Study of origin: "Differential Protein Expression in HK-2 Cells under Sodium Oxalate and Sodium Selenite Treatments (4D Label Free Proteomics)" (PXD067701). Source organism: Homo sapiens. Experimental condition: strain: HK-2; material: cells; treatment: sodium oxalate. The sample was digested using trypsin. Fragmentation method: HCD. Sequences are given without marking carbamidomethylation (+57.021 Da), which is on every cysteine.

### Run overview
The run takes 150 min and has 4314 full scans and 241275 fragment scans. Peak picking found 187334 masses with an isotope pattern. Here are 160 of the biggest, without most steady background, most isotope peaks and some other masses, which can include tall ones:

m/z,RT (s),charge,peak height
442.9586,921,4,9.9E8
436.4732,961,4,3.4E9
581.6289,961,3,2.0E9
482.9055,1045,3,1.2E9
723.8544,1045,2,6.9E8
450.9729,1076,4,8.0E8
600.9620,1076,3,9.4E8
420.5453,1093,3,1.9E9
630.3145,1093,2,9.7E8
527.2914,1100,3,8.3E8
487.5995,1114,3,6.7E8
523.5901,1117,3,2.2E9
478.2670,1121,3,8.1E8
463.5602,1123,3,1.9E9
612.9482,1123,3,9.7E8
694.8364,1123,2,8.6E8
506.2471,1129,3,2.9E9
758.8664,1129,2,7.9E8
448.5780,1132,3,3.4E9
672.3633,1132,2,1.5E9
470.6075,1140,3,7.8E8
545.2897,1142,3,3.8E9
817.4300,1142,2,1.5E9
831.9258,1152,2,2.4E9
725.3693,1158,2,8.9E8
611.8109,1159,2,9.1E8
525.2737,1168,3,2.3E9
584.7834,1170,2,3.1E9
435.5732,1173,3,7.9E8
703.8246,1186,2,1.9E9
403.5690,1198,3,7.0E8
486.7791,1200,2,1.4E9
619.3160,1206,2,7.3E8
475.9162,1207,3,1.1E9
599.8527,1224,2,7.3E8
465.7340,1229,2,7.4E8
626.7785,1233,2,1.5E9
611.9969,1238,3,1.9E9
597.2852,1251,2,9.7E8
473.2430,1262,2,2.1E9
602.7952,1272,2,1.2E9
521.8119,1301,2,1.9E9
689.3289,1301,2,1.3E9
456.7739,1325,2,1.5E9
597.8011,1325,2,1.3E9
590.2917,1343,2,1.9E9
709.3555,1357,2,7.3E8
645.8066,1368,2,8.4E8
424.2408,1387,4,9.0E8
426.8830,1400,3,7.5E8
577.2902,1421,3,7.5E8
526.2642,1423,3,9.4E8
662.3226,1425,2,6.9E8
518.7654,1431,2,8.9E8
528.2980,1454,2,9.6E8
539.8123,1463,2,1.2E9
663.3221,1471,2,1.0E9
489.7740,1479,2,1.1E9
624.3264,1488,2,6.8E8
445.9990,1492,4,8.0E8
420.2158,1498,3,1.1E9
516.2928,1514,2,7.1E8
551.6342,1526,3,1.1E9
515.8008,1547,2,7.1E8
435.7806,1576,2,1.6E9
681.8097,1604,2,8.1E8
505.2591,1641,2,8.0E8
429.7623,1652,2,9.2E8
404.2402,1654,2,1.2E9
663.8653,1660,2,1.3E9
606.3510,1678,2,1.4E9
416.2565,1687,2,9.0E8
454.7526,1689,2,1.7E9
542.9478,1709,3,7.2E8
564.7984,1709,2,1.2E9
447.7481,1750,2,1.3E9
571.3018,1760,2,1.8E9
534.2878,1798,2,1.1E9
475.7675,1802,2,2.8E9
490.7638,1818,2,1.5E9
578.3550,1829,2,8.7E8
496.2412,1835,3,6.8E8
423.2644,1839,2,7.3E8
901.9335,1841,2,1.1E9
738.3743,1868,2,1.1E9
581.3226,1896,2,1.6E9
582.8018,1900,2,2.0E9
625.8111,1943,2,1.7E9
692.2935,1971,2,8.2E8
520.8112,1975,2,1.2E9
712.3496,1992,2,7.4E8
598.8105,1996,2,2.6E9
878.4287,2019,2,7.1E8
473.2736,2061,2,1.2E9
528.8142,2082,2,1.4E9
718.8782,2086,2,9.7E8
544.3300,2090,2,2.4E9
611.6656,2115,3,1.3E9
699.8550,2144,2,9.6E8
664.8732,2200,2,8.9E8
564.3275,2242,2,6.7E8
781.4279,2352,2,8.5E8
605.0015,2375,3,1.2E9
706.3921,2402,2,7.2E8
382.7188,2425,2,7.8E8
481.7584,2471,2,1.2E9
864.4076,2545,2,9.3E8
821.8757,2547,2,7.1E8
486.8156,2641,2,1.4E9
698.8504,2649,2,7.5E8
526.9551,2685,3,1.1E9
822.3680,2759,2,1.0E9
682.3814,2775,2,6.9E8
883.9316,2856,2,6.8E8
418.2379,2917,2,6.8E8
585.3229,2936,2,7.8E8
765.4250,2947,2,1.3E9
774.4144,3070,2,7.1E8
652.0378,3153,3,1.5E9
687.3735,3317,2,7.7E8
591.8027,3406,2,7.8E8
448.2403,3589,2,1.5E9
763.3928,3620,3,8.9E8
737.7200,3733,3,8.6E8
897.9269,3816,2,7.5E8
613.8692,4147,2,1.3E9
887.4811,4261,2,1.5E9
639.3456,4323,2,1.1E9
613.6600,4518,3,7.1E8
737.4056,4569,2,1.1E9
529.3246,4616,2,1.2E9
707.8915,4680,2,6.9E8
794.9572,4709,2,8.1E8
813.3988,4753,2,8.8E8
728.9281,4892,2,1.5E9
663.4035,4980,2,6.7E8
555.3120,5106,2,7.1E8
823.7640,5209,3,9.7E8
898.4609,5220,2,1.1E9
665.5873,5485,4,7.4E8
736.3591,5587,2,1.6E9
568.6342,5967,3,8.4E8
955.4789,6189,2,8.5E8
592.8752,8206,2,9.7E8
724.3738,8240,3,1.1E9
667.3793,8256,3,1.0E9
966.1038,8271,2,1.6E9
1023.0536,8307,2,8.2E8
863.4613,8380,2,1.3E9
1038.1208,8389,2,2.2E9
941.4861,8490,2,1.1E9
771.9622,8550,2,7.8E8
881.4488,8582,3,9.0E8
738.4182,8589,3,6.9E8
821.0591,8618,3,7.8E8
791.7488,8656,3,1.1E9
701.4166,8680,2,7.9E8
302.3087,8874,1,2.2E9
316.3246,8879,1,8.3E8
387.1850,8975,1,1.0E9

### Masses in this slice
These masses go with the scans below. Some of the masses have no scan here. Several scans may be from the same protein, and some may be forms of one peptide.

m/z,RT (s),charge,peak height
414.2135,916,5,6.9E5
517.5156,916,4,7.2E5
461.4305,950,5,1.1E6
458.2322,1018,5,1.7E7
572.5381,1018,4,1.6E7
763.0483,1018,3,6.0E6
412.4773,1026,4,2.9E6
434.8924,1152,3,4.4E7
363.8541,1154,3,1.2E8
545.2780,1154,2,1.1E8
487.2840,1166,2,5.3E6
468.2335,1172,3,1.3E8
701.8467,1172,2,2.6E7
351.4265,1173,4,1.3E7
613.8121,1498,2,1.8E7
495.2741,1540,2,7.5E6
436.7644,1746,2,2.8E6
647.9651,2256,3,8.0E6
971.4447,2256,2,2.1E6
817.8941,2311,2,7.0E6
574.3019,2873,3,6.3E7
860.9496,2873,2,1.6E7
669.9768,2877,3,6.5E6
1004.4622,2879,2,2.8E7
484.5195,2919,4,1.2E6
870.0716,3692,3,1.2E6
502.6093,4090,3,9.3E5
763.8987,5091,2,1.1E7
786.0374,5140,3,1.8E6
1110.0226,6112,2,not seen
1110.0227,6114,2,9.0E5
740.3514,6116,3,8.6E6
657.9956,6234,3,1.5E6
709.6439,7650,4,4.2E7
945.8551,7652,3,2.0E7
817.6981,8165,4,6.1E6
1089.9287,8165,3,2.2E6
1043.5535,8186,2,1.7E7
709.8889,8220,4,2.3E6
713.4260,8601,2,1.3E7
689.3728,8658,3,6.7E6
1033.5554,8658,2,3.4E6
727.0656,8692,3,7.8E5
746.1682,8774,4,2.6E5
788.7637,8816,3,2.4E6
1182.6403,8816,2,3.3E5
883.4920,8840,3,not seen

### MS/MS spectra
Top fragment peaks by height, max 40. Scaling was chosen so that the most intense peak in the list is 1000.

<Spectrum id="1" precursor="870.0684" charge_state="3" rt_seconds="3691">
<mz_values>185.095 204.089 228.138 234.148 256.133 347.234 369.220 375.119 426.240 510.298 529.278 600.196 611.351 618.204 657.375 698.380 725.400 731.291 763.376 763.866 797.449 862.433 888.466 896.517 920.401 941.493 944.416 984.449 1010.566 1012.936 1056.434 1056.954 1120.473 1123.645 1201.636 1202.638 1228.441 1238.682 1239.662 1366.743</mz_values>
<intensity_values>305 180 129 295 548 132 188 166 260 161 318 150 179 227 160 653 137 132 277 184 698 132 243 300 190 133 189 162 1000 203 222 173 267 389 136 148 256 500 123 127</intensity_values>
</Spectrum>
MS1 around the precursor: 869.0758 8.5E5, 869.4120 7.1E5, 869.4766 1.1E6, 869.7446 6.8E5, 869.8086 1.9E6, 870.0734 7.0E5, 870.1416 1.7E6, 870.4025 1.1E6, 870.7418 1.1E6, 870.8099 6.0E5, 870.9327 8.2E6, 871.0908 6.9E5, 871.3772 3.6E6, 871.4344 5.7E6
Suggested sequence: (ac)-AAALGASGGAGAGDDDFDQFDKPGAER
Est. probability: 90%
Annotated peaks:
185.095  b2
228.138  a3
256.133  b3
369.220  b4
426.240  b5
529.278  y5
657.375  y6
920.401  y17^2
984.449  y19^2
1012.936  y20^2
1120.473  y23^2

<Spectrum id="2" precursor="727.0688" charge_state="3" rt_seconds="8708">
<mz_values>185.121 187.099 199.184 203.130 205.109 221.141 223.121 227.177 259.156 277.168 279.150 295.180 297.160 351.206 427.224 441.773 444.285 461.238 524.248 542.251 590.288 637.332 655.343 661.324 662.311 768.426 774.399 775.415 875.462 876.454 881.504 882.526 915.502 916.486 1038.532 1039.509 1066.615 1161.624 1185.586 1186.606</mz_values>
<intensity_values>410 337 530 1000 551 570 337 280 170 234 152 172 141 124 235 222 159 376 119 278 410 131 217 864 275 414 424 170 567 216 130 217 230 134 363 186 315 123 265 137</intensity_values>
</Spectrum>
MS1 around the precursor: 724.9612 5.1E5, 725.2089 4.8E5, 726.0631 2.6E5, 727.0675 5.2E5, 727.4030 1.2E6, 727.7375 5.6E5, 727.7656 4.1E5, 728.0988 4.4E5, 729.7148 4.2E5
Suggested sequence: LLPSLEDLLFYTIAEGQEK
Est. probability: 99%
Annotated peaks:
199.184  a2
227.177  b2
427.224  internal PSLE
461.238  y4
542.251  internal PSLED
590.288  y5
661.324  y6
768.426  b7
774.399  y7
875.462  y8
876.454  y15-NH3^2
881.504  b8
1038.532  y9
1185.586  y10

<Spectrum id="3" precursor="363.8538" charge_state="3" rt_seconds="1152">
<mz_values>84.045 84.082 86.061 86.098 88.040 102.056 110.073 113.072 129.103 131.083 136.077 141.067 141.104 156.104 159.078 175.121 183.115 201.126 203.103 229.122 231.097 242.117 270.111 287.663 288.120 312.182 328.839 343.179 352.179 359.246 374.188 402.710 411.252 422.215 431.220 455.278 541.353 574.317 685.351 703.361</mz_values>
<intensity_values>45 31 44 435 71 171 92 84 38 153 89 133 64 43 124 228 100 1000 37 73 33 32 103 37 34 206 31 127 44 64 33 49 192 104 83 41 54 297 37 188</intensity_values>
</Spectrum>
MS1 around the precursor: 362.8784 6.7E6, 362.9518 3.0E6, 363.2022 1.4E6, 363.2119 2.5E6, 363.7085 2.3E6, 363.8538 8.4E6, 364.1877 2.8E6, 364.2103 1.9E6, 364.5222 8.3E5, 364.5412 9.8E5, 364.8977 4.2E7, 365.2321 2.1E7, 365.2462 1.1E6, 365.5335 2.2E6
Suggested sequence: DLGTEYVHR
Est. probability: 99%
Annotated peaks:
84.045  imm(E-H2O)
86.098  imm(L/I)
88.040  a1
102.056  imm(E)
110.073  imm(H)
131.083  internal GT-CO
136.077  imm(Y)
141.067  internal GT-H2O
159.078  internal GT
175.121  y1
201.126  a2
229.122  b2
287.663  y4^2
312.182  y2
343.179  y5-H2O^2
402.710  y6^2
411.252  y3
422.215  y7-H2O^2
431.220  y7^2
574.317  y4
685.351  y5-H2O
703.361  y5

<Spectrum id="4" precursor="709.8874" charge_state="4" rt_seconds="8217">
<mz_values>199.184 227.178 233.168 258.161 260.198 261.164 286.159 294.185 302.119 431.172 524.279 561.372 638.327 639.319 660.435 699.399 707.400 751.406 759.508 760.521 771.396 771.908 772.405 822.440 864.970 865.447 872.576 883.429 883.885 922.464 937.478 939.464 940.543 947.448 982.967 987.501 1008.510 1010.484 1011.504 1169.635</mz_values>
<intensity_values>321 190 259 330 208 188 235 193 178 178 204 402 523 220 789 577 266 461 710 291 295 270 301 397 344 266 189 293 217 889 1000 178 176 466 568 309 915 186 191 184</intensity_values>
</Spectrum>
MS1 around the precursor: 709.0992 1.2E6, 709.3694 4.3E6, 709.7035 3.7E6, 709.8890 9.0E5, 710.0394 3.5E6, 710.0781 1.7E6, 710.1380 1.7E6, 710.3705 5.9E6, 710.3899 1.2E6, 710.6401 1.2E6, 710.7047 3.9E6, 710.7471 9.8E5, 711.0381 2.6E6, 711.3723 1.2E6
Suggested sequence: LFLNEDDKPHNPMVN(deam)AGAIVVTSLIK
Est. probability: 30%
Alternatives: LFLNEDDKPHN(deam)PMVNAGAIVVTSLIK [30%]; LFLN(deam)EDDKPHNPMVNAGAIVVTSLIK [25%]; none of these [15%]
These differ only in where the modification sits.
Annotated peaks under the best match:
233.168  a2
260.198  y2
261.164  b2
561.372  y5
660.435  y6
759.508  y7
872.576  y8
883.429  b15^2
947.448  b17^2
982.967  b18^2

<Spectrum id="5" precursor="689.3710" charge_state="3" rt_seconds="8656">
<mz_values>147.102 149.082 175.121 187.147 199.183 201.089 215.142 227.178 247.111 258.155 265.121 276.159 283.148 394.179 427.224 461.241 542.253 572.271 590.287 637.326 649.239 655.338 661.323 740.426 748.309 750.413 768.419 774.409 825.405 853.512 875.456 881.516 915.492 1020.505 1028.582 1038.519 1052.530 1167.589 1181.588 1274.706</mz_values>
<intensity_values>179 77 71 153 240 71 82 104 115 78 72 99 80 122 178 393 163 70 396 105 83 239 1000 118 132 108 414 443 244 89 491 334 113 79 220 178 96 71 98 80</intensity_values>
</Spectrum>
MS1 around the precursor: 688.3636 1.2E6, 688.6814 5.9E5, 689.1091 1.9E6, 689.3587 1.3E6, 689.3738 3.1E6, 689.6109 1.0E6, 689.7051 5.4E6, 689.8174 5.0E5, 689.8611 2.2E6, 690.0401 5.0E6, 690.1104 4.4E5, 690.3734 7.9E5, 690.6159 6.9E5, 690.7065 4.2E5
Compared with scan 2, this peptide measures about 113.09 Da lighter. Shared peaks include that scan's y4, y5, y6, y7, y8 and y9. Shifted by that mass: that scan's b7 to 655.338 (b6 here), b8 to 768.419 (b7 here).
Suggested sequence: LPSLEDLLFYTIAEGQEK
Est. probability: 99%
Annotated peaks:
187.147  internal TI-CO
199.183  internal LL-CO
201.089  internal AE
215.142  internal TI
227.178  internal LL
247.111  internal YT-H2O
265.121  internal YT
276.159  y2
427.224  internal PSLE
461.241  y4
542.253  internal PSLED
572.271  y5-H2O
590.287  y5
637.326  b6-H2O
655.338  b6
661.323  y6
740.426  a7
750.413  b7-H2O
768.419  b7
774.409  y7
853.512  a8
875.456  y8
881.516  b8
1020.505  y9-H2O
1028.582  b9
1038.519  y9
1167.589  y10-H2O

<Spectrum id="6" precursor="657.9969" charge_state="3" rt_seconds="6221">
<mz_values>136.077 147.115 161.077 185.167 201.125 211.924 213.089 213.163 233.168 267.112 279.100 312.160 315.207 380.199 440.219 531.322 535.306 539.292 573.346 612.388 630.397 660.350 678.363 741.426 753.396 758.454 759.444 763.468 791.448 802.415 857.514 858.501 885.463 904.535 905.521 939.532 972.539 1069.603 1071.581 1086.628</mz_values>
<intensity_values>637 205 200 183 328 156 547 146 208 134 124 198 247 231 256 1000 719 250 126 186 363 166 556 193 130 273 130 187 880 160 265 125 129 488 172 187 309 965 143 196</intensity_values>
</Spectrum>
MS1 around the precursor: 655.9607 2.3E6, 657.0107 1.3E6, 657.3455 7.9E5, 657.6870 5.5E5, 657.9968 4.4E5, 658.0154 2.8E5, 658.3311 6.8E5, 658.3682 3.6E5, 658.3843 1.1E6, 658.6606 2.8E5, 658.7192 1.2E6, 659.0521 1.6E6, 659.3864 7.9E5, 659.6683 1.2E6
Suggested sequence: GMYDFSGQFAFHVGLPAK
Est. probability: 45%
Alternatives: none of these [55%]
Annotated peaks:
136.077  imm(Y)
147.115  y1
161.077  a2
201.125  y2-NH3
315.207  y3
535.306  y10-NH3^2
753.396  y14^2
802.415  y15-NH3^2
939.532  y9
1069.603  y10-NH3
1086.628  y10

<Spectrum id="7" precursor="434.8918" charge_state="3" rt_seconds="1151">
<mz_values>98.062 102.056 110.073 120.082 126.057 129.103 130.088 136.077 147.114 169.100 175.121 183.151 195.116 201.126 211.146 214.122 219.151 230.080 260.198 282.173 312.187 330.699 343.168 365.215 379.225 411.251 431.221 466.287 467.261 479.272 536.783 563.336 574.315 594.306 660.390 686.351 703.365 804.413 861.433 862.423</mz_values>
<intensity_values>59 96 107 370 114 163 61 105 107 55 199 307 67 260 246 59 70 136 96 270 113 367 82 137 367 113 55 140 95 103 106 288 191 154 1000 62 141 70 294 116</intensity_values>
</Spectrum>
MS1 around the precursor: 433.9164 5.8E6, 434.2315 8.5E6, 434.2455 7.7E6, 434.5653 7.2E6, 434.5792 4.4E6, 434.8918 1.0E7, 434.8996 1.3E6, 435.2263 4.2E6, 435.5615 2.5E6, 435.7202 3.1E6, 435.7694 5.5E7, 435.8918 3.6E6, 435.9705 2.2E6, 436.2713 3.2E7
Compared with scan 3, the neutral mass is about 213.11 Da heavier. The two peak together, so the shorter may have broken off the longer in the ion source. The peaks in common include that scan's y1, y2, y3, y4, y5 and y7^2.
Suggested sequence: VNDLGTEYVHR
Est. probability: 99%
Annotated peaks:
102.056  imm(E)
110.073  imm(H)
136.077  imm(Y)
175.121  y1
214.122  b2
312.187  y2
343.168  internal NDL
411.251  y3
431.221  y7^2
574.315  y4
703.365  y5
804.413  y6
861.433  y7

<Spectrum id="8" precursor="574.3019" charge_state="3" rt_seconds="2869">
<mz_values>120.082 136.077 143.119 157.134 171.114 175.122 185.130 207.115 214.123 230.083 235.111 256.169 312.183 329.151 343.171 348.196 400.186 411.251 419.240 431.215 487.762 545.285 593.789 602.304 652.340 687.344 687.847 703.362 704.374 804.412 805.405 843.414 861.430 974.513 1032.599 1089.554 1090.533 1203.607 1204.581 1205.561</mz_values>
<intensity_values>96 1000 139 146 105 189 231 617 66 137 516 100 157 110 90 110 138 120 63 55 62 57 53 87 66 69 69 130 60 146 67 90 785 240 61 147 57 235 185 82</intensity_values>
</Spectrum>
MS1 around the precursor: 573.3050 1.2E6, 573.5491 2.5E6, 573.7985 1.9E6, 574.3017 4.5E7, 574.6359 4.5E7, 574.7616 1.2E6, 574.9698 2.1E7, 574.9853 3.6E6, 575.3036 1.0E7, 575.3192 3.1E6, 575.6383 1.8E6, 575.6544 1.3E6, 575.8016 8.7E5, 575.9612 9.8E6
Relative to scan 7, the neutral mass is about 418.23 Da heavier. Recurring here: scan 7's y1, y2, y3, y5, y6, y7 and y7^2.
Suggested sequence: YAIAVNDLGTEYVHR
Est. probability: 99%
Annotated peaks:
136.077  imm(Y)
143.119  internal AV-CO
157.134  internal AI-CO
171.114  internal AV
175.122  y1
185.130  internal AI
207.115  a2
214.123  internal VN
235.111  b2
256.169  internal AIA
312.183  y2
329.151  internal VND
348.196  b3
400.186  internal AVND
411.251  y3
419.240  b4
431.215  y7^2
487.762  y8^2
545.285  y9^2
593.789  y10-NH3^2
602.304  y10^2
687.344  y12^2
687.847  y12^2 isotope
703.362  y5
804.412  y6
843.414  y7-H2O
861.430  y7
974.513  y8
1089.554  y9
1203.607  y10

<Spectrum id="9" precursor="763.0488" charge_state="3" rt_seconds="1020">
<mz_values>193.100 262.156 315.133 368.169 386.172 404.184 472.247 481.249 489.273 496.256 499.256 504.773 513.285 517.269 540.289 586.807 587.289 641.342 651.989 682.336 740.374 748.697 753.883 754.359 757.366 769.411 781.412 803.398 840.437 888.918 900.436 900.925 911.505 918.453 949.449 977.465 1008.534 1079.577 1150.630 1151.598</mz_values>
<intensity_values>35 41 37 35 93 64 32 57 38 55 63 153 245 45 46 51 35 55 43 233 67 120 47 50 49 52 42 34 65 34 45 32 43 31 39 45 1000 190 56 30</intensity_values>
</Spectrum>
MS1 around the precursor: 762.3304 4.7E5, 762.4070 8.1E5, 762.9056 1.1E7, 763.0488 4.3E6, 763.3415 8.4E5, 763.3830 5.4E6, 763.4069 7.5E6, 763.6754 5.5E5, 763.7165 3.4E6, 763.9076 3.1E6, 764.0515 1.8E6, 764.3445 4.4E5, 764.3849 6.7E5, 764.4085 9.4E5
Suggested sequence: GYLGPPHQGPPMHHVPGHESR
Est. probability: 90%
Annotated peaks:
193.100  a2
262.156  y2
651.989  y18^3
682.336  y6
757.366  p-NH3^3
781.412  y7
803.398  b15^2
900.436  y16^2
918.453  y8
977.465  y18^2

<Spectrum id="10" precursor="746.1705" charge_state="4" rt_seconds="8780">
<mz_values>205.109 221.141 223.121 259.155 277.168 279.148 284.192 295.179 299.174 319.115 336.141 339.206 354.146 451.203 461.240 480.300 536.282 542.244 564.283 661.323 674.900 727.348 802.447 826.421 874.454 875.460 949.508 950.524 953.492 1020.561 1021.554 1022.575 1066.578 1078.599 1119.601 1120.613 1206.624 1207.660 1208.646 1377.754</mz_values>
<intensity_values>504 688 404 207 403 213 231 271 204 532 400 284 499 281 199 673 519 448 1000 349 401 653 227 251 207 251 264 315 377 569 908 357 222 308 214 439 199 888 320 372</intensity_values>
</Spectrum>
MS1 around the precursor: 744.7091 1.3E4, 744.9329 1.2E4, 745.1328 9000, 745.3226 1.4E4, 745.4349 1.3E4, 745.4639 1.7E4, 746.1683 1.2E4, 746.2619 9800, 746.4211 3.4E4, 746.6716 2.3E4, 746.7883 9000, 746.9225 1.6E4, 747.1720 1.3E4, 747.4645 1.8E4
Suggested sequence: QGLLPSLEDLLFYTIAEGQEK(carb)IPVHK
Est. probability: 40%
Alternatives: none of these [60%]
Annotated peaks:
299.174  b3
480.300  y4
949.508  y16-H2O^2
953.492  b9
1066.578  b10
1078.599  y9
1207.660  y10

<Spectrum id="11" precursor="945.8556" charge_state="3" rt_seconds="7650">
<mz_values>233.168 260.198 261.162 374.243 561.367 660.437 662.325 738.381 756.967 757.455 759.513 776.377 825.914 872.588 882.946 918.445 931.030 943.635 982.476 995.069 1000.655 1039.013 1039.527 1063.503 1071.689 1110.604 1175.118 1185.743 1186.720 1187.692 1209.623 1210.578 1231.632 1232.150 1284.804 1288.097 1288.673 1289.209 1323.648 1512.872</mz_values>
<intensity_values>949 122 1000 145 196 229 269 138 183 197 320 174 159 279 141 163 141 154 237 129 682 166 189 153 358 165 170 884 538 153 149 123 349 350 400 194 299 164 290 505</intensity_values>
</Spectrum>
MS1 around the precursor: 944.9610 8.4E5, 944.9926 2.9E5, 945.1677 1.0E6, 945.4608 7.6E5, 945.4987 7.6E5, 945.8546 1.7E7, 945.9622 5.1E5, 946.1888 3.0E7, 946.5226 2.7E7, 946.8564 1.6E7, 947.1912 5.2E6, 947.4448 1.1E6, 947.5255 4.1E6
Suggested sequence: LFLNEDDKPHNPMVNAGAIVVTSLIK
Est. probability: 99%
Annotated peaks:
233.168  a2
260.198  y2
261.162  b2
374.243  b3
561.367  y5
660.437  y6
662.325  b11^2
759.513  y7
776.377  b13^2
825.914  b14^2
872.588  y8
882.946  b15^2
918.445  b16^2
931.030  y18^2
943.635  y9
982.476  b18^2
995.069  y19^2
1000.655  y10
1039.013  b19^2
1071.689  y11
1185.743  y12
1209.623  b10
1231.632  y23^2
1232.150  b23^2
1284.804  y13
1288.673  b24^2
1323.648  b11
1512.872  y15

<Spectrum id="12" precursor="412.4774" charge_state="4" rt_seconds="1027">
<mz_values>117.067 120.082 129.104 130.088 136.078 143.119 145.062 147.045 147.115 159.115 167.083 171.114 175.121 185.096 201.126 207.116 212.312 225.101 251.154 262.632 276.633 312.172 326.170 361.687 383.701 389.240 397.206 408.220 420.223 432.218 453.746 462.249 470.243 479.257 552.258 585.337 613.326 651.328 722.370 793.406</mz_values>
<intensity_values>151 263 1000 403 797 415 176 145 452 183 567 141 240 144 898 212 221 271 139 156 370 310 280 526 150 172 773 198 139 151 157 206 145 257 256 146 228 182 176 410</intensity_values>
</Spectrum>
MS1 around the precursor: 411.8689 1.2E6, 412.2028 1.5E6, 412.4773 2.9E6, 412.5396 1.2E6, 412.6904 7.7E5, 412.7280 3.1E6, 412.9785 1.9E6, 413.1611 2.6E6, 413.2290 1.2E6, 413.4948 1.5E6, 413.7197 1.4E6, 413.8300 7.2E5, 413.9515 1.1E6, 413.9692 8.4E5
Suggested sequence: HREEVAALQSHIEK
Est. probability: 99%
Annotated peaks:
129.104  y1-H2O
130.088  y1-NH3
147.115  y1
276.633  b4^2
326.170  b5^2
361.687  b6^2
389.240  y3
397.206  b7^2
408.220  p-NH3^4
420.223  b11^3
453.746  b8^2
552.258  b4
651.328  b5
722.370  b6
793.406  b7

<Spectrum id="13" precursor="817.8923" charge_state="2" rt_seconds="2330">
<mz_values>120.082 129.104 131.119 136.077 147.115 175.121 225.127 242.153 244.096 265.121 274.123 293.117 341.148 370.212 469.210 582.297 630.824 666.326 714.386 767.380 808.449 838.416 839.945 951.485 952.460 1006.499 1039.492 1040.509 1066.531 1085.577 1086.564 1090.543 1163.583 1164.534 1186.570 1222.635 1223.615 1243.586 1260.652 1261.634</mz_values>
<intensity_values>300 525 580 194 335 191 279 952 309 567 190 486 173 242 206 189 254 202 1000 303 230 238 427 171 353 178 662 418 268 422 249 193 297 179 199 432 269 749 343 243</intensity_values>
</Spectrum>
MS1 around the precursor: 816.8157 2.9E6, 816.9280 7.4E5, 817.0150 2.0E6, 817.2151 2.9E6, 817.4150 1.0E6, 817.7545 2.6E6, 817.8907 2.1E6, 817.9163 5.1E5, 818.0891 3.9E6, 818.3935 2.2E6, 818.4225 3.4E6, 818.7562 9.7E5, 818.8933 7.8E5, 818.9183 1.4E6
Suggested sequence: EYVGFSNATFQSER
Est. probability: 99%
Annotated peaks:
120.082  imm(F)
136.077  imm(Y)
175.121  y1
265.121  a2
293.117  b2
666.326  y5
767.380  y6
838.416  y7
952.460  y8
1039.492  y9
1186.570  y10
1243.586  y11

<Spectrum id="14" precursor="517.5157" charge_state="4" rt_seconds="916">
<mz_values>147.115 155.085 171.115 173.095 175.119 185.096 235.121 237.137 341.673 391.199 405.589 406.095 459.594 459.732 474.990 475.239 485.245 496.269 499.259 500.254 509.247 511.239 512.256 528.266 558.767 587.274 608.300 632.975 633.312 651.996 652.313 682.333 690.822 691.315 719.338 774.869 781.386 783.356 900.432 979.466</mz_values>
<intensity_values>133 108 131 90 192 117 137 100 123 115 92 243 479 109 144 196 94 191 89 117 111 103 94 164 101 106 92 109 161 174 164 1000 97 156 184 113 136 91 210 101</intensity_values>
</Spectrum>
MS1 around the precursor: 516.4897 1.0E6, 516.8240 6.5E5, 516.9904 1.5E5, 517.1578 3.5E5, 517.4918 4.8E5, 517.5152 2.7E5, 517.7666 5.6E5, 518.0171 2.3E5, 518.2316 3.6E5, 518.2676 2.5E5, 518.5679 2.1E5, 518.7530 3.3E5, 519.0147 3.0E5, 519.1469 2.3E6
Suggested sequence: LGPPHQGPPMHHVPGHESR
Est. probability: 99%
Annotated peaks:
171.115  b2
175.119  y1
235.121  internal PH
237.137  internal HV
341.673  y6^2
391.199  y3
459.732  y8^2
528.266  y9^2
632.975  y17^3
633.312  y11-H2O^2
682.333  y6
690.822  y12^2
719.338  y13^2
774.869  y14-NH3^2
781.386  y7
900.432  y16^2

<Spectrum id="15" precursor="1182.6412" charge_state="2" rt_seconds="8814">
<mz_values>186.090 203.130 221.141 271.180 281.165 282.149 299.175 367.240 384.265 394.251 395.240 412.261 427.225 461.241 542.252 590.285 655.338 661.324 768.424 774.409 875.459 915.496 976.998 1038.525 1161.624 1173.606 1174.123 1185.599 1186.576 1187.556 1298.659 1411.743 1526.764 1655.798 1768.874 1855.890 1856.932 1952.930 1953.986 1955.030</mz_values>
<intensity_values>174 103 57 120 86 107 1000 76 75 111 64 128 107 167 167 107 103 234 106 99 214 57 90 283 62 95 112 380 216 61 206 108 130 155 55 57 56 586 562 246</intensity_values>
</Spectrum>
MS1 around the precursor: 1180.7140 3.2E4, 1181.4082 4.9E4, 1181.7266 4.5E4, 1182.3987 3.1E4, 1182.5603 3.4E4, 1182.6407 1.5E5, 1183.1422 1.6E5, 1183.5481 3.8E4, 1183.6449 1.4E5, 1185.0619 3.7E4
Compared with scan 2, the neutral mass is about 185.08 Da heavier. Recurring here: scan 2's y4, y5, y6, y7, y8, y9 and y10. Moved by the same mass: scan 2's b2 to 412.261 (b4 here).
Suggested sequence: QGLLPSLEDLLFYTIAEGQEK
Est. probability: 99%
Annotated peaks:
186.090  b2
271.180  a3
281.165  b3-H2O
282.149  b3-NH3
299.175  b3
384.265  a4
394.251  b4-H2O
395.240  b4-NH3
412.261  b4
427.225  internal PSLE
461.241  y4
542.252  internal PSLED
590.285  y5
655.338  internal PSLEDL
661.324  y6
774.409  y7
875.459  y8
976.998  y17^2
1038.525  y9
1174.123  p-NH3^2
1185.599  y10
1298.659  y11
1411.743  y12

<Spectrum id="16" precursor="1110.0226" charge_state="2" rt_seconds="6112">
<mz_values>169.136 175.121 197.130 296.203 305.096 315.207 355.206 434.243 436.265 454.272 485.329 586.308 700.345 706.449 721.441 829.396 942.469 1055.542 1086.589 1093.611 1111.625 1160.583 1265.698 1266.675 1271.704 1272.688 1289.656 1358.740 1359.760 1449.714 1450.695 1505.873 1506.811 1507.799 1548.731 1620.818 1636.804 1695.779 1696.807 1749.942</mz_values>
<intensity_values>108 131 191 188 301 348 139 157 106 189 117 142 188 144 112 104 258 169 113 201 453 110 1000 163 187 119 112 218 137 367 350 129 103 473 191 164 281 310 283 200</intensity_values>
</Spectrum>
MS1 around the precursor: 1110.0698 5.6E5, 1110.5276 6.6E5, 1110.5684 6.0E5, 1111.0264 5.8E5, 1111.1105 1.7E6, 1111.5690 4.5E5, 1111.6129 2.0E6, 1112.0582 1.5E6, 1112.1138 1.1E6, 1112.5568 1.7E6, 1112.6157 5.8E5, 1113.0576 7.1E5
Suggested sequence: SCGMYDFSGQFAFHVGLPAK
Est. probability: 90%
Annotated peaks:
305.096  b3
315.207  y3
721.441  y7
1271.704  y12
1358.740  y13
1620.818  y15

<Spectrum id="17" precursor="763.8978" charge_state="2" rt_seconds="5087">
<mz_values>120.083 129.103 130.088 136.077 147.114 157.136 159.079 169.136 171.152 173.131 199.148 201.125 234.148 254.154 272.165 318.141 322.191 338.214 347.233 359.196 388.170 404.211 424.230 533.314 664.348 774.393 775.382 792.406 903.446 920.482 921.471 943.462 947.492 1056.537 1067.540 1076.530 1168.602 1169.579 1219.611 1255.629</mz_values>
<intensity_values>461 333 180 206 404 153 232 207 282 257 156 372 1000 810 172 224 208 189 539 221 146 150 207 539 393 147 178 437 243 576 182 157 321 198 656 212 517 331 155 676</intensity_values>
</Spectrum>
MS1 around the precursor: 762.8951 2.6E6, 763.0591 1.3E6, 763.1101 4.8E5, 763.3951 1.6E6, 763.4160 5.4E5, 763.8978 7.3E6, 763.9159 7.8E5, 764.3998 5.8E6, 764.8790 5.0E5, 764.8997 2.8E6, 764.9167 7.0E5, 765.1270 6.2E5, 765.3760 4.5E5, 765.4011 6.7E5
Suggested sequence: ASLSTFQQMWISK
Est. probability: 99%
Annotated peaks:
120.083  imm(F)
129.103  y1-H2O
130.088  y1-NH3
147.114  y1
159.079  b2
173.131  internal SL-CO
201.125  internal SL
234.148  y2
254.154  b3-H2O
272.165  b3
347.233  y3
359.196  b4
388.170  internal QQM
533.314  y4
664.348  y5
774.393  y6-H2O
775.382  y6-NH3
792.406  y6
903.446  y7-NH3
920.482  y7
1067.540  y8
1168.602  y9
1255.629  y10

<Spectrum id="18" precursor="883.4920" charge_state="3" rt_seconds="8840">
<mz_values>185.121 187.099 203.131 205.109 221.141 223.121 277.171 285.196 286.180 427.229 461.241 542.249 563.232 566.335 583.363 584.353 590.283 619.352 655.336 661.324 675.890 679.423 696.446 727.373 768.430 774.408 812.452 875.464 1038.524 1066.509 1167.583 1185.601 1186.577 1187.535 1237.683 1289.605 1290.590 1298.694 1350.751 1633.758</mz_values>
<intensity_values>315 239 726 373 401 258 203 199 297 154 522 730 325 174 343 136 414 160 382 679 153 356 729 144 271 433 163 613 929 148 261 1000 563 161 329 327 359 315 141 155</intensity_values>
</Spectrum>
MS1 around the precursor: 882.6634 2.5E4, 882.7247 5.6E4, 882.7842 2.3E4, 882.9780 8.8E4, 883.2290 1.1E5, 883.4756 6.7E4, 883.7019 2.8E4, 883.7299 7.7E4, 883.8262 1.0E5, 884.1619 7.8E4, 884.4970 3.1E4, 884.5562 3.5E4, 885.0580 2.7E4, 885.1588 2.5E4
Compared with scan 15, this peptide measures about 284.19 Da heavier. Recurring here: scan 15's y4, y5, y6, y7, y8, y9 and y10. Shifted by that mass: that scan's b3 to 583.363 (b5 here), b4 to 696.446 (b6 here).
Suggested sequence: IK(carb)QGLLPSLEDLLFYTIAEGQEK
Est. probability: 85%
Alternatives: none of these [15%]
Annotated peaks:
285.196  b2
286.180  internal TIA
461.241  y4
542.249  internal PSLED
566.335  b5-NH3
583.363  b5
590.283  y5
619.352  b11^2
655.336  internal PSLEDL
661.324  y6
675.890  b12^2
679.423  b6-NH3
696.446  b6
774.408  y7
875.464  y8
1038.524  y9
1167.583  y10-H2O
1185.601  y10
1237.683  b11
1298.694  y11

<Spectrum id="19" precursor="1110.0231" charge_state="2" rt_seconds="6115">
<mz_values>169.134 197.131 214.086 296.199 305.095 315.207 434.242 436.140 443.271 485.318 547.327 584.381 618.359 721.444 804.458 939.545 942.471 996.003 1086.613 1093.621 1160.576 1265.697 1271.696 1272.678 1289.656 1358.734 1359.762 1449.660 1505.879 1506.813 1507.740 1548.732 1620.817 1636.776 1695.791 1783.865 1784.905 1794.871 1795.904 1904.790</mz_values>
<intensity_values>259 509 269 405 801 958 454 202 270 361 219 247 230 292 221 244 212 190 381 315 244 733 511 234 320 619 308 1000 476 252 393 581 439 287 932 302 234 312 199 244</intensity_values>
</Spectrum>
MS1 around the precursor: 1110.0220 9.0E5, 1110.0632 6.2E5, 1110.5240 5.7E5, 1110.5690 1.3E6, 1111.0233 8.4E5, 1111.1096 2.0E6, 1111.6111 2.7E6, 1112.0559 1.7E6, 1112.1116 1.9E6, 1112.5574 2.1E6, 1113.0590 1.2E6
The same precursor as scan 16 and at about the same time. Shared peaks include that scan's b3, y3, y7, y12, y13 and y15.
Suggested sequence: SCGMYDFSGQFAFHVGLPAK
Est. probability: 99%
Annotated peaks:
305.095  b3
315.207  y3
436.140  b4
485.318  y5
584.381  y6
721.444  y7
939.545  y9
1086.613  y10
1271.696  y12
1358.734  y13
1620.817  y15
1783.865  y16
1904.790  b17

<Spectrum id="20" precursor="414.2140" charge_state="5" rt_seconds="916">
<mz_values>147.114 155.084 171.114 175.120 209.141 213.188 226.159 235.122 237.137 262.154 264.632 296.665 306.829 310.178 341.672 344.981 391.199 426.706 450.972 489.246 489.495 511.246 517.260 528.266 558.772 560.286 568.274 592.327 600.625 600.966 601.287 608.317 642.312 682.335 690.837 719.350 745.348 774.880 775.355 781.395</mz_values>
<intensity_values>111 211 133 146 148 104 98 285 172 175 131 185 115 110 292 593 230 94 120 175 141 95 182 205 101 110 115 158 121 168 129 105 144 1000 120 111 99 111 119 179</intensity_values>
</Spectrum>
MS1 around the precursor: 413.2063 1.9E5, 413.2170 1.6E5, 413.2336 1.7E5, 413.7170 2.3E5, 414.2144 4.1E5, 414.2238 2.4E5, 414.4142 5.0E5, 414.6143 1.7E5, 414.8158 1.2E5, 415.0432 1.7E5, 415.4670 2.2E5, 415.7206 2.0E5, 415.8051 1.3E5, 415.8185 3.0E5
Same neutral mass as scan 14, in a different charge state and at about the same time. Shared peaks include scan 14's y1, y3, y6, y6^2, y7, y9^2, y12^2 and y13^2.
Suggested sequence: LGPPHQGPPMHHVPGHESR
Est. probability: 99%
Annotated peaks:
155.084  internal GP
171.114  b2
175.120  y1
209.141  internal HV-CO
235.122  internal PH
237.137  internal HV
262.154  y2
264.632  y4^2
306.829  y8^3
341.672  y6^2
391.199  y3
517.260  internal PPHQG
528.266  y9^2
568.274  y15^3
600.625  y16^3
642.312  y11^2
682.335  y6
690.837  y12^2
719.350  y13^2
774.880  y14-NH3^2
781.395  y7

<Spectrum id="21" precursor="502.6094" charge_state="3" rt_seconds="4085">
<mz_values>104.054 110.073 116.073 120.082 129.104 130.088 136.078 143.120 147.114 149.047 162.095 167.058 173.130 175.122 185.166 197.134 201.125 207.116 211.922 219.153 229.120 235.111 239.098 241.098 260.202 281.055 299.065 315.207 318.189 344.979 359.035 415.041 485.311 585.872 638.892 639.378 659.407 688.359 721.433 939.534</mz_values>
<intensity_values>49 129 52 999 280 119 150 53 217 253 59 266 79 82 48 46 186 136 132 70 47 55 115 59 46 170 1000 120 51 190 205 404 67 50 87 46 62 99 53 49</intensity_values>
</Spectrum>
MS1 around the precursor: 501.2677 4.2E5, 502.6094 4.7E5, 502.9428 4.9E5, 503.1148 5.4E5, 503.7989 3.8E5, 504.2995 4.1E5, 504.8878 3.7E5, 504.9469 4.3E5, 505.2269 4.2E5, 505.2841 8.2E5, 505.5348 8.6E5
Against scan 19, the neutral mass is about 713.23 Da lighter. Shared peaks include scan 19's y3, y5, y7 and y9.
Suggested sequence: FSGQFAFHVGLPAK
Est. probability: 85%
Alternatives: none of these [15%]
Annotated peaks:
110.073  imm(H)
120.082  imm(F)
129.104  y1-H2O
130.088  y1-NH3
147.114  y1
201.125  y2-NH3
207.116  a2
235.111  b2
315.207  y3
485.311  y5
721.433  y7
939.534  y9

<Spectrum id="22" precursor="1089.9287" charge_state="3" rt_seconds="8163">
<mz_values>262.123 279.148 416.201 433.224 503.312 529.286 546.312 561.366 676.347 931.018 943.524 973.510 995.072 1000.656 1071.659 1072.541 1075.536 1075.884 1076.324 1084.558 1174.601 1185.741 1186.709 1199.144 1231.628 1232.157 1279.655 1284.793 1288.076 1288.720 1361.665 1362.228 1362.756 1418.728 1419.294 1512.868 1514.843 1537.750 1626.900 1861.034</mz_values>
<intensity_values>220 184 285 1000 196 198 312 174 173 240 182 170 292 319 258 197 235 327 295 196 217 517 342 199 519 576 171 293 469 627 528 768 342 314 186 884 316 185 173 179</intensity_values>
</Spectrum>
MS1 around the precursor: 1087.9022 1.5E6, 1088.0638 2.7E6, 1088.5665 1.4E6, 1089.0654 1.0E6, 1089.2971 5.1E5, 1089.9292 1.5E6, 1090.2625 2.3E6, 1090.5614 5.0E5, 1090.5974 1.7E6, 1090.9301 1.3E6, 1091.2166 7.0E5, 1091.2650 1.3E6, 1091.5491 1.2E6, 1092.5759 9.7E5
Relative to scan 11, the neutral mass is about 432.22 Da heavier. The peaks in common include scan 11's y5, y10, y12, y13, y15, y18^2, y19^2 and y23^2.
Suggested sequence: FNK(carb)LFLNEDDKPHNPMVNAGAIVVTSLIK
Est. probability: 90%
Annotated peaks:
262.123  b2
416.201  b3-NH3
433.224  b3
529.286  b4-NH3
546.312  b4
561.366  y5
676.347  b5-NH3
931.018  y18^2
995.072  y19^2
1000.656  y10
1071.659  y11
1174.601  y22^2
1185.741  y12
1231.628  y23^2
1279.655  y24-NH3^2
1284.793  y13
1512.868  y15
1626.900  y16
1861.034  y18

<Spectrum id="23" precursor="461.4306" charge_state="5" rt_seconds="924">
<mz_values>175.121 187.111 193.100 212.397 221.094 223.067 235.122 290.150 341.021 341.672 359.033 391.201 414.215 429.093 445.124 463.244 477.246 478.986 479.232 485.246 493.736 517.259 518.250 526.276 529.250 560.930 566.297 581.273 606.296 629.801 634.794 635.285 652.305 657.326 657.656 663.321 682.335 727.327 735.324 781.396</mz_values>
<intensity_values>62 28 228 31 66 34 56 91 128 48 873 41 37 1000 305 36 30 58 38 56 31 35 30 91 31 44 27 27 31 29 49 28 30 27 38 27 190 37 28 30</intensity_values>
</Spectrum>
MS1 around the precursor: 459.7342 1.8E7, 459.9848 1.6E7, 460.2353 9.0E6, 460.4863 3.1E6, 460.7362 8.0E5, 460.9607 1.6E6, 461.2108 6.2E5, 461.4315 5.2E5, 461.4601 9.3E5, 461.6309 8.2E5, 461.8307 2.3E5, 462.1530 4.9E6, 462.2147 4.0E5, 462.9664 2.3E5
Against scan 9, this peptide measures about 15.99 Da heavier. Recurring here: that scan's y6 and y7. Shifted by that mass, divided by the ion's charge: scan 9's y18^3 to 657.326.
Suggested sequence: GYLGPPHQGPPM(ox)HHVPGHESR
Est. probability: 90%
Annotated peaks:
175.121  y1
193.100  a2
221.094  b2
341.672  y6^2
391.201  b4
657.326  y18^3
657.656  y18^3 isotope
682.335  y6
781.396  y7

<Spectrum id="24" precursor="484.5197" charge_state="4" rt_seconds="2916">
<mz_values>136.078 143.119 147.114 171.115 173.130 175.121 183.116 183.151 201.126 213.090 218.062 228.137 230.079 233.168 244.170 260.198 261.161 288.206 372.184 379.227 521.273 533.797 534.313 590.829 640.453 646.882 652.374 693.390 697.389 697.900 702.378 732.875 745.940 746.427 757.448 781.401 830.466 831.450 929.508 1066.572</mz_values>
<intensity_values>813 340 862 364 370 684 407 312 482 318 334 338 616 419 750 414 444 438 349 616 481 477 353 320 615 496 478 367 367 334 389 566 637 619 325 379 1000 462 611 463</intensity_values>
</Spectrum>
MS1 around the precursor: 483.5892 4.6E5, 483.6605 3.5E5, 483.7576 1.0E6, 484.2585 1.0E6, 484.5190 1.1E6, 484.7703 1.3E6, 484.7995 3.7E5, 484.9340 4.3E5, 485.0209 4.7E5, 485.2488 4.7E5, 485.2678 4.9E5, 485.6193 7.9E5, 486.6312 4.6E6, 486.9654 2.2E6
Suggested sequence: IGCNPTILHVHELYIR
Est. probability: 99%
Annotated peaks:
136.078  imm(Y)
143.119  a2
171.115  b2
175.121  y1
288.206  y2
533.797  y8^2
646.882  y10^2
693.390  y5
697.389  y11^2
745.940  y12^2
830.466  y6
929.508  y7
1066.572  y8

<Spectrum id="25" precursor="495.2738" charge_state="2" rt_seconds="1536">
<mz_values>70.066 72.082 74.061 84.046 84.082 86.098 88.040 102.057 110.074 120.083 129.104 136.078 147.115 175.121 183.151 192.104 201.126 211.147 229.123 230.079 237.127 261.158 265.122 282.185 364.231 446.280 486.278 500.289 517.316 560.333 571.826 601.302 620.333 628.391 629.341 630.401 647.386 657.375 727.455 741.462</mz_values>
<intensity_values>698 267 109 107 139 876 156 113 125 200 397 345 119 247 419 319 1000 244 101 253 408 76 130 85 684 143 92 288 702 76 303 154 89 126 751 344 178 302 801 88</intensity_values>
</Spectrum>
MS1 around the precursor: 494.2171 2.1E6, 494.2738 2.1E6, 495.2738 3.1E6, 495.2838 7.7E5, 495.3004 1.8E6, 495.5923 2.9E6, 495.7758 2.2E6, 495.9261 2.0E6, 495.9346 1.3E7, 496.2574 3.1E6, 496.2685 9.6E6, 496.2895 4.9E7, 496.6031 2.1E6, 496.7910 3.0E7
Suggested sequence: DNISSVLNK
Est. probability: 50%
Alternatives: none of these [50%]
Annotated peaks:
72.082  imm(V)
84.082  imm(K-NH3)
86.098  imm(L/I)
88.040  a1
129.104  y1-H2O
147.115  y1
230.079  b2
261.158  y2
560.333  y5

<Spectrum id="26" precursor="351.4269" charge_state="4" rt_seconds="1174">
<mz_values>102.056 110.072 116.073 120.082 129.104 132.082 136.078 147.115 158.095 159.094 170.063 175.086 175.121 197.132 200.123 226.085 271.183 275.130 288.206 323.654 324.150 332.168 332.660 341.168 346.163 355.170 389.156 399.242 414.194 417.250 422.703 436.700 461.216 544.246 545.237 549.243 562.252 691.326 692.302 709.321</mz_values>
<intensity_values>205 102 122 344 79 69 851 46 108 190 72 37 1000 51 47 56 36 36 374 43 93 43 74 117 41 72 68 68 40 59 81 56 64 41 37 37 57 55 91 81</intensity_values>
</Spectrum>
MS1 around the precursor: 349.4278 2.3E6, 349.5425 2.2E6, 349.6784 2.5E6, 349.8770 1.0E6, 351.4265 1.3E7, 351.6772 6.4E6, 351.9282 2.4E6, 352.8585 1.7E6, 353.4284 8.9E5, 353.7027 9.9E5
Suggested sequence: WHHTFYNELR
Est. probability: 99%
Annotated peaks:
102.056  imm(E)
110.072  imm(H)
120.082  imm(F)
136.078  imm(Y)
158.095  y1-NH3
159.094  imm(W)
175.121  y1
200.123  y3-H2O^2
271.183  y2-NH3
275.130  internal HH
288.206  y2
324.150  b2
346.163  b5-H2O^2
355.170  b5^2
399.242  y3-H2O
417.250  y3
436.700  b6^2
461.216  b3
544.246  b4-H2O
549.243  b8-H2O^2
562.252  b4
691.326  b5-H2O
709.321  b5

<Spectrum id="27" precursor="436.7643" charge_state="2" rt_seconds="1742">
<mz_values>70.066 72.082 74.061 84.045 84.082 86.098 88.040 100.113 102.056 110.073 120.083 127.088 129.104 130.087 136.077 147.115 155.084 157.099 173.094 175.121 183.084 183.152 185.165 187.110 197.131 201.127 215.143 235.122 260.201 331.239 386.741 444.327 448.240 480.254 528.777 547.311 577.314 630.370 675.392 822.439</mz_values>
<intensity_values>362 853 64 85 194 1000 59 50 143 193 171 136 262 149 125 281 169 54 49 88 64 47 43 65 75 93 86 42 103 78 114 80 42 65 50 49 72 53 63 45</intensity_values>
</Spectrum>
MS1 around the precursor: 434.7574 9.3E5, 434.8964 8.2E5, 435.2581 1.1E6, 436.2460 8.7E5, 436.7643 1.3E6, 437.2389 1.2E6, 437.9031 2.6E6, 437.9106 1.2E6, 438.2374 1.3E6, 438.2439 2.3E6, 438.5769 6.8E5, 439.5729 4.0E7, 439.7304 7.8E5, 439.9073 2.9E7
Suggested sequence: EAEVLALK
Est. probability: 60%
Alternatives: none of these [40%]
Annotated peaks:
72.082  imm(V)
84.045  imm(E-H2O)
84.082  imm(K-NH3)
86.098  imm(L/I)
102.056  a1
129.104  y1-H2O
130.087  y1-NH3
147.115  y1
173.094  a2
260.201  y2
331.239  y3
444.327  y4

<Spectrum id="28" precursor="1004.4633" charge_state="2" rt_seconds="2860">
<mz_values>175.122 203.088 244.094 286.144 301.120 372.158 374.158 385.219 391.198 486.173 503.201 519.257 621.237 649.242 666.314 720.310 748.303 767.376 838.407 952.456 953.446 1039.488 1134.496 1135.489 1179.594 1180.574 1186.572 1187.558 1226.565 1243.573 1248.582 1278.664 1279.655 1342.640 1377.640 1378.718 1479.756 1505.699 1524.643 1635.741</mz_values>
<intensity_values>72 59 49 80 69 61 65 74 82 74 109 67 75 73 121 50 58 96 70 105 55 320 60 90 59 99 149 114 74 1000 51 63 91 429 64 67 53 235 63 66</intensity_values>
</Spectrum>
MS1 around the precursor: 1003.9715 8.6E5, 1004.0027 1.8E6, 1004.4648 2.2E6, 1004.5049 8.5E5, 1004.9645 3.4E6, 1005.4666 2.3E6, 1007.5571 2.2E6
Against scan 13, the neutral mass is about 373.14 Da heavier. Shared peaks include that scan's y1, y5, y6, y7, y8, y9, y10 and y11.
Suggested sequence: MAGNEYVGFSNATFQSER
Est. probability: 99%
Annotated peaks:
175.122  y1
203.088  b2
244.094  internal NE
372.158  internal AGNE
374.158  b4
391.198  y3
486.173  b5-NH3
503.201  b5
519.257  y4
649.242  b6-NH3
666.314  y5
748.303  b7-NH3
767.376  y6
838.407  y7
952.456  y8
1039.488  y9
1186.572  y10
1226.565  y11-NH3
1243.573  y11
1342.640  y12
1505.699  y13

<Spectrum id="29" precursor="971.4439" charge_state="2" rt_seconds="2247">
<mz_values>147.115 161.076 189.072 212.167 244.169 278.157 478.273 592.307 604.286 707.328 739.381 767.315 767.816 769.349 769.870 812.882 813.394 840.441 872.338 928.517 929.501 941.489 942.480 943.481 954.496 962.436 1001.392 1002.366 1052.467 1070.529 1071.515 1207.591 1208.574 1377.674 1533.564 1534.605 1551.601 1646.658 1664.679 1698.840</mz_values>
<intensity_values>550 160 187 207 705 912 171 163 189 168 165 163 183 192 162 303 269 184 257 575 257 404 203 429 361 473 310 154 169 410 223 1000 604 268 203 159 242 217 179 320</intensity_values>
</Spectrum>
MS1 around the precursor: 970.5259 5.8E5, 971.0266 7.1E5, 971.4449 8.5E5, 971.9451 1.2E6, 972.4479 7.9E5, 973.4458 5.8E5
Suggested sequence: GMESCGIHETTFNSIMK
Est. probability: 99%
Annotated peaks:
147.115  y1
161.076  a2
189.072  b2
278.157  y2
478.273  y4
592.307  y5
604.286  y10^2
739.381  y6
767.315  b14-H2O^2
767.816  b14-NH3^2
769.349  y13^2
812.882  y14^2
840.441  y7
872.338  b8
941.489  y8
962.436  p-H2O^2
1001.392  b9
1070.529  y9
1207.591  y10
1377.674  y12
1534.605  b14-NH3
1551.601  b14
1664.679  b15

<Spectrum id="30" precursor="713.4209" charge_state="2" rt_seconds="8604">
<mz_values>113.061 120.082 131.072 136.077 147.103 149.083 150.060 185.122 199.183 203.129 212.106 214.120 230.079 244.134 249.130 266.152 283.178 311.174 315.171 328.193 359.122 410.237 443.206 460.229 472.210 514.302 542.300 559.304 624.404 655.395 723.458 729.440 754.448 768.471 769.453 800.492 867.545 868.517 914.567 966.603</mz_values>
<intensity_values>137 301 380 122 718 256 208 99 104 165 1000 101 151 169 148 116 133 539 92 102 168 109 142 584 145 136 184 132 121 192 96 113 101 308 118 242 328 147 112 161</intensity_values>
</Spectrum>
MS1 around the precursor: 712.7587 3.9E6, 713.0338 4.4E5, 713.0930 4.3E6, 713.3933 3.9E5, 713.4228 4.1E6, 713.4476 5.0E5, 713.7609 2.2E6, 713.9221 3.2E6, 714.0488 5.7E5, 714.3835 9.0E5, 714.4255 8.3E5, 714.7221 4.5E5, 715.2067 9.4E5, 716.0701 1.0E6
Suggested sequence: SGVAGGILLVVPNVM
Est. probability: 99%
Annotated peaks:
150.060  y1
244.134  b3
249.130  y2
311.174  internal VPN
315.171  b4
443.206  y4-NH3
460.229  y4
514.302  a7
542.300  b7
559.304  y5
768.471  b9
867.545  b10

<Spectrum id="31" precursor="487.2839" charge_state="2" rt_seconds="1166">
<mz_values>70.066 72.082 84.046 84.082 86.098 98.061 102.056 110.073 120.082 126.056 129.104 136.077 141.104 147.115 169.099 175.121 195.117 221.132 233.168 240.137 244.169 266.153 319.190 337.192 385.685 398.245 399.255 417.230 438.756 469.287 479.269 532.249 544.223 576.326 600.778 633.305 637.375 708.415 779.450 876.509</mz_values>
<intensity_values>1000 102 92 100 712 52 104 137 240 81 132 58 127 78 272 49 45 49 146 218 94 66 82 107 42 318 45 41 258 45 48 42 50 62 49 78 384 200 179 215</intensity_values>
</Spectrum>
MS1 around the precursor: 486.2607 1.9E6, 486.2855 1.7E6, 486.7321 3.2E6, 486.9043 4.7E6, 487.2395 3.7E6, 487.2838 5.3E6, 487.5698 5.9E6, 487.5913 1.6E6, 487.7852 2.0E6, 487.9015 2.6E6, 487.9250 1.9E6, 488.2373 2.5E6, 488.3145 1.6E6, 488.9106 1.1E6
Suggested sequence: PPAAPAAPGPK
Est. probability: 99%
Annotated peaks:
70.066  imm(P)
84.082  imm(K-NH3)
129.104  y1-H2O
141.104  internal PA-CO
147.115  y1
169.099  internal PA
195.117  b2
240.137  internal PAA
244.169  y2
266.153  b3
319.190  y7^2
337.192  b4
398.245  y4
438.756  y10^2
469.287  y5
479.269  internal PAAPAA
576.326  b7
637.375  y7
708.415  y8
779.450  y9
876.509  y10

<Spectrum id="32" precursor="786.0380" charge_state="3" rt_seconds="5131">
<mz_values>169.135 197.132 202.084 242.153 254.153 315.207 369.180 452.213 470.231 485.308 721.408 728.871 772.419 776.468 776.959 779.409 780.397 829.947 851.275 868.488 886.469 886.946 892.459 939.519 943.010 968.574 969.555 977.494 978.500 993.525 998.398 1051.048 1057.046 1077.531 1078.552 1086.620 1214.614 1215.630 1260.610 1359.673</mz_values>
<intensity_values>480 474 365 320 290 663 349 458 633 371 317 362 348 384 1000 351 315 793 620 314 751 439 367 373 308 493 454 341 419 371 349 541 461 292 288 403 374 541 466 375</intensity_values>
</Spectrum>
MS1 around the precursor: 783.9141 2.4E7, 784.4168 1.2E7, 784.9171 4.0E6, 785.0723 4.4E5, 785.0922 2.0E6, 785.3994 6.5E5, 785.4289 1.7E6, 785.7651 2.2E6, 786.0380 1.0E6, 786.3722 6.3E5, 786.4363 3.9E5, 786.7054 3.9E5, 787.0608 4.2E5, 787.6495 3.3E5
Relative to scan 19, the neutral mass is about 137.06 Da heavier. Recurring here: scan 19's y3, y5 and y10.
Suggested sequence: HSCGMYDFSGQFAFHVGLPAK
Est. probability: 65%
Alternatives: none of these [35%]
Annotated peaks:
315.207  y3
485.308  y5
851.275  b7
868.488  y8
892.459  y16^2
1086.620  y10

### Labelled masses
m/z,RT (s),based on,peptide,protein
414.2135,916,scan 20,LGPPHQGPPMHHVPGHESR,CSTF2
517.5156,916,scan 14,LGPPHQGPPMHHVPGHESR,CSTF2
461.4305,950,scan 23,GYLGPPHQGPPM(ox)HHVPGHESR,CSTF2
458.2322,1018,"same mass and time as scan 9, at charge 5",GYLGPPHQGPPMHHVPGHESR,CSTF2
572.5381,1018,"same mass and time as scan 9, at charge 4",GYLGPPHQGPPMHHVPGHESR,CSTF2
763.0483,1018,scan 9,GYLGPPHQGPPMHHVPGHESR,CSTF2
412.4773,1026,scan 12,HREEVAALQSHIEK,GCC1
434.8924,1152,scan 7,VNDLGTEYVHR,GLS
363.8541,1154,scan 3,DLGTEYVHR,GLS
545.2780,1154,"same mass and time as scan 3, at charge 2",DLGTEYVHR,GLS
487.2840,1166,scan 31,PPAAPAAPGPK,GLS
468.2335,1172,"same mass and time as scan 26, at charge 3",WHHTFYNELR,ACTB (or a close relative)
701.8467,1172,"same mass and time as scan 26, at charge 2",WHHTFYNELR,ACTB (or a close relative)
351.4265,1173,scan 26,WHHTFYNELR,ACTB (or a close relative)
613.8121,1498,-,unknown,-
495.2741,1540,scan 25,DNISSVLNK (uncertain),"UGP2, if the peptide is right"
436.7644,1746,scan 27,EAEVLALK (uncertain),"NF2, if the peptide is right"
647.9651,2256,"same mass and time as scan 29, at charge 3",GMESCGIHETTFNSIMK,ACTB (or a close relative)
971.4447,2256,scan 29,GMESCGIHETTFNSIMK,ACTB (or a close relative)
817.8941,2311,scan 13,EYVGFSNATFQSER,GLS
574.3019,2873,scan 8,YAIAVNDLGTEYVHR,GLS
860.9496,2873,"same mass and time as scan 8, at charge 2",YAIAVNDLGTEYVHR,GLS
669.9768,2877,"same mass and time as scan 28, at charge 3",MAGNEYVGFSNATFQSER,GLS
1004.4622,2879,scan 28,MAGNEYVGFSNATFQSER,GLS
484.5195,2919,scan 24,IGCNPTILHVHELYIR,BCKDK
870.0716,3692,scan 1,(ac)-AAALGASGGAGAGDDDFDQFDKPGAER,RBM33
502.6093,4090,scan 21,FSGQFAFHVGLPAK,GLS (or a close relative)
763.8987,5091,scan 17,ASLSTFQQMWISK,ACTB (or a close relative)
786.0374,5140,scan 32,HSCGMYDFSGQFAFHVGLPAK (uncertain),"GLS (or a close relative), if the peptide is right"
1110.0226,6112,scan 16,SCGMYDFSGQFAFHVGLPAK,GLS (or a close relative)
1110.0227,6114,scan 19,SCGMYDFSGQFAFHVGLPAK,GLS (or a close relative)
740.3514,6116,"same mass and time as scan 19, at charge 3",SCGMYDFSGQFAFHVGLPAK,GLS (or a close relative)
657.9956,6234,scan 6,GMYDFSGQFAFHVGLPAK (only a guess),"GLS (or a close relative), if the peptide is right"
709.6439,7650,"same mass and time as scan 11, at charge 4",LFLNEDDKPHNPMVNAGAIVVTSLIK,GLS
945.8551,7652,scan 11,LFLNEDDKPHNPMVNAGAIVVTSLIK,GLS
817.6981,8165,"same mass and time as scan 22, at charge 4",FNK(carb)LFLNEDDKPHNPMVNAGAIVVTSLIK,GLS
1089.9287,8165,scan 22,FNK(carb)LFLNEDDKPHNPMVNAGAIVVTSLIK,GLS
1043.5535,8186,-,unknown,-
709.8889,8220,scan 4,LFLNEDDKPHNPMVN(deam)AGAIVVTSLIK (site uncertain),GLS
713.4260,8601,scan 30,SGVAGGILLVVPNVM,GLS
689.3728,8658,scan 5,LPSLEDLLFYTIAEGQEK,GLS
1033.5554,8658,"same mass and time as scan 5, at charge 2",LPSLEDLLFYTIAEGQEK,GLS
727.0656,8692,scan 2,LLPSLEDLLFYTIAEGQEK,GLS
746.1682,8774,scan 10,QGLLPSLEDLLFYTIAEGQEK(carb)IPVHK (only a guess),"GLS, if the peptide is right"
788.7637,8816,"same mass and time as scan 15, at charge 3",QGLLPSLEDLLFYTIAEGQEK,GLS
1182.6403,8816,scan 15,QGLLPSLEDLLFYTIAEGQEK,GLS
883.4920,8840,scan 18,IK(carb)QGLLPSLEDLLFYTIAEGQEK,GLS

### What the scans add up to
- Scans 2, 3, 4, 5, 7, 8, 11, 13, 15, 16, 18, 19, 21, 22, 28, 30 and 31: 15 peptides of Glutaminase kidney isoform, mitochondrial (GLS, O94925). These scans cover residues 96-106, 131-153, 293-307, 318-346, 365-382 and 462-496 of its 669 residues. 2 of the peptides could also come from a close relative. Scans 6, 10 and 32 may belong here too.
- Scans 9, 14, 20 and 23: 2 peptides of Cleavage stimulation factor subunit 2 (CSTF2, P33240). These scans cover residues 345-365 of its 577 residues.
- Scans 17, 26 and 29: 3 peptides of Actin, cytoplasmic 1 (ACTB, P60709). These scans cover residues 86-95, 268-284 and 347-359 of its 375 residues. Each could also come from a close relative.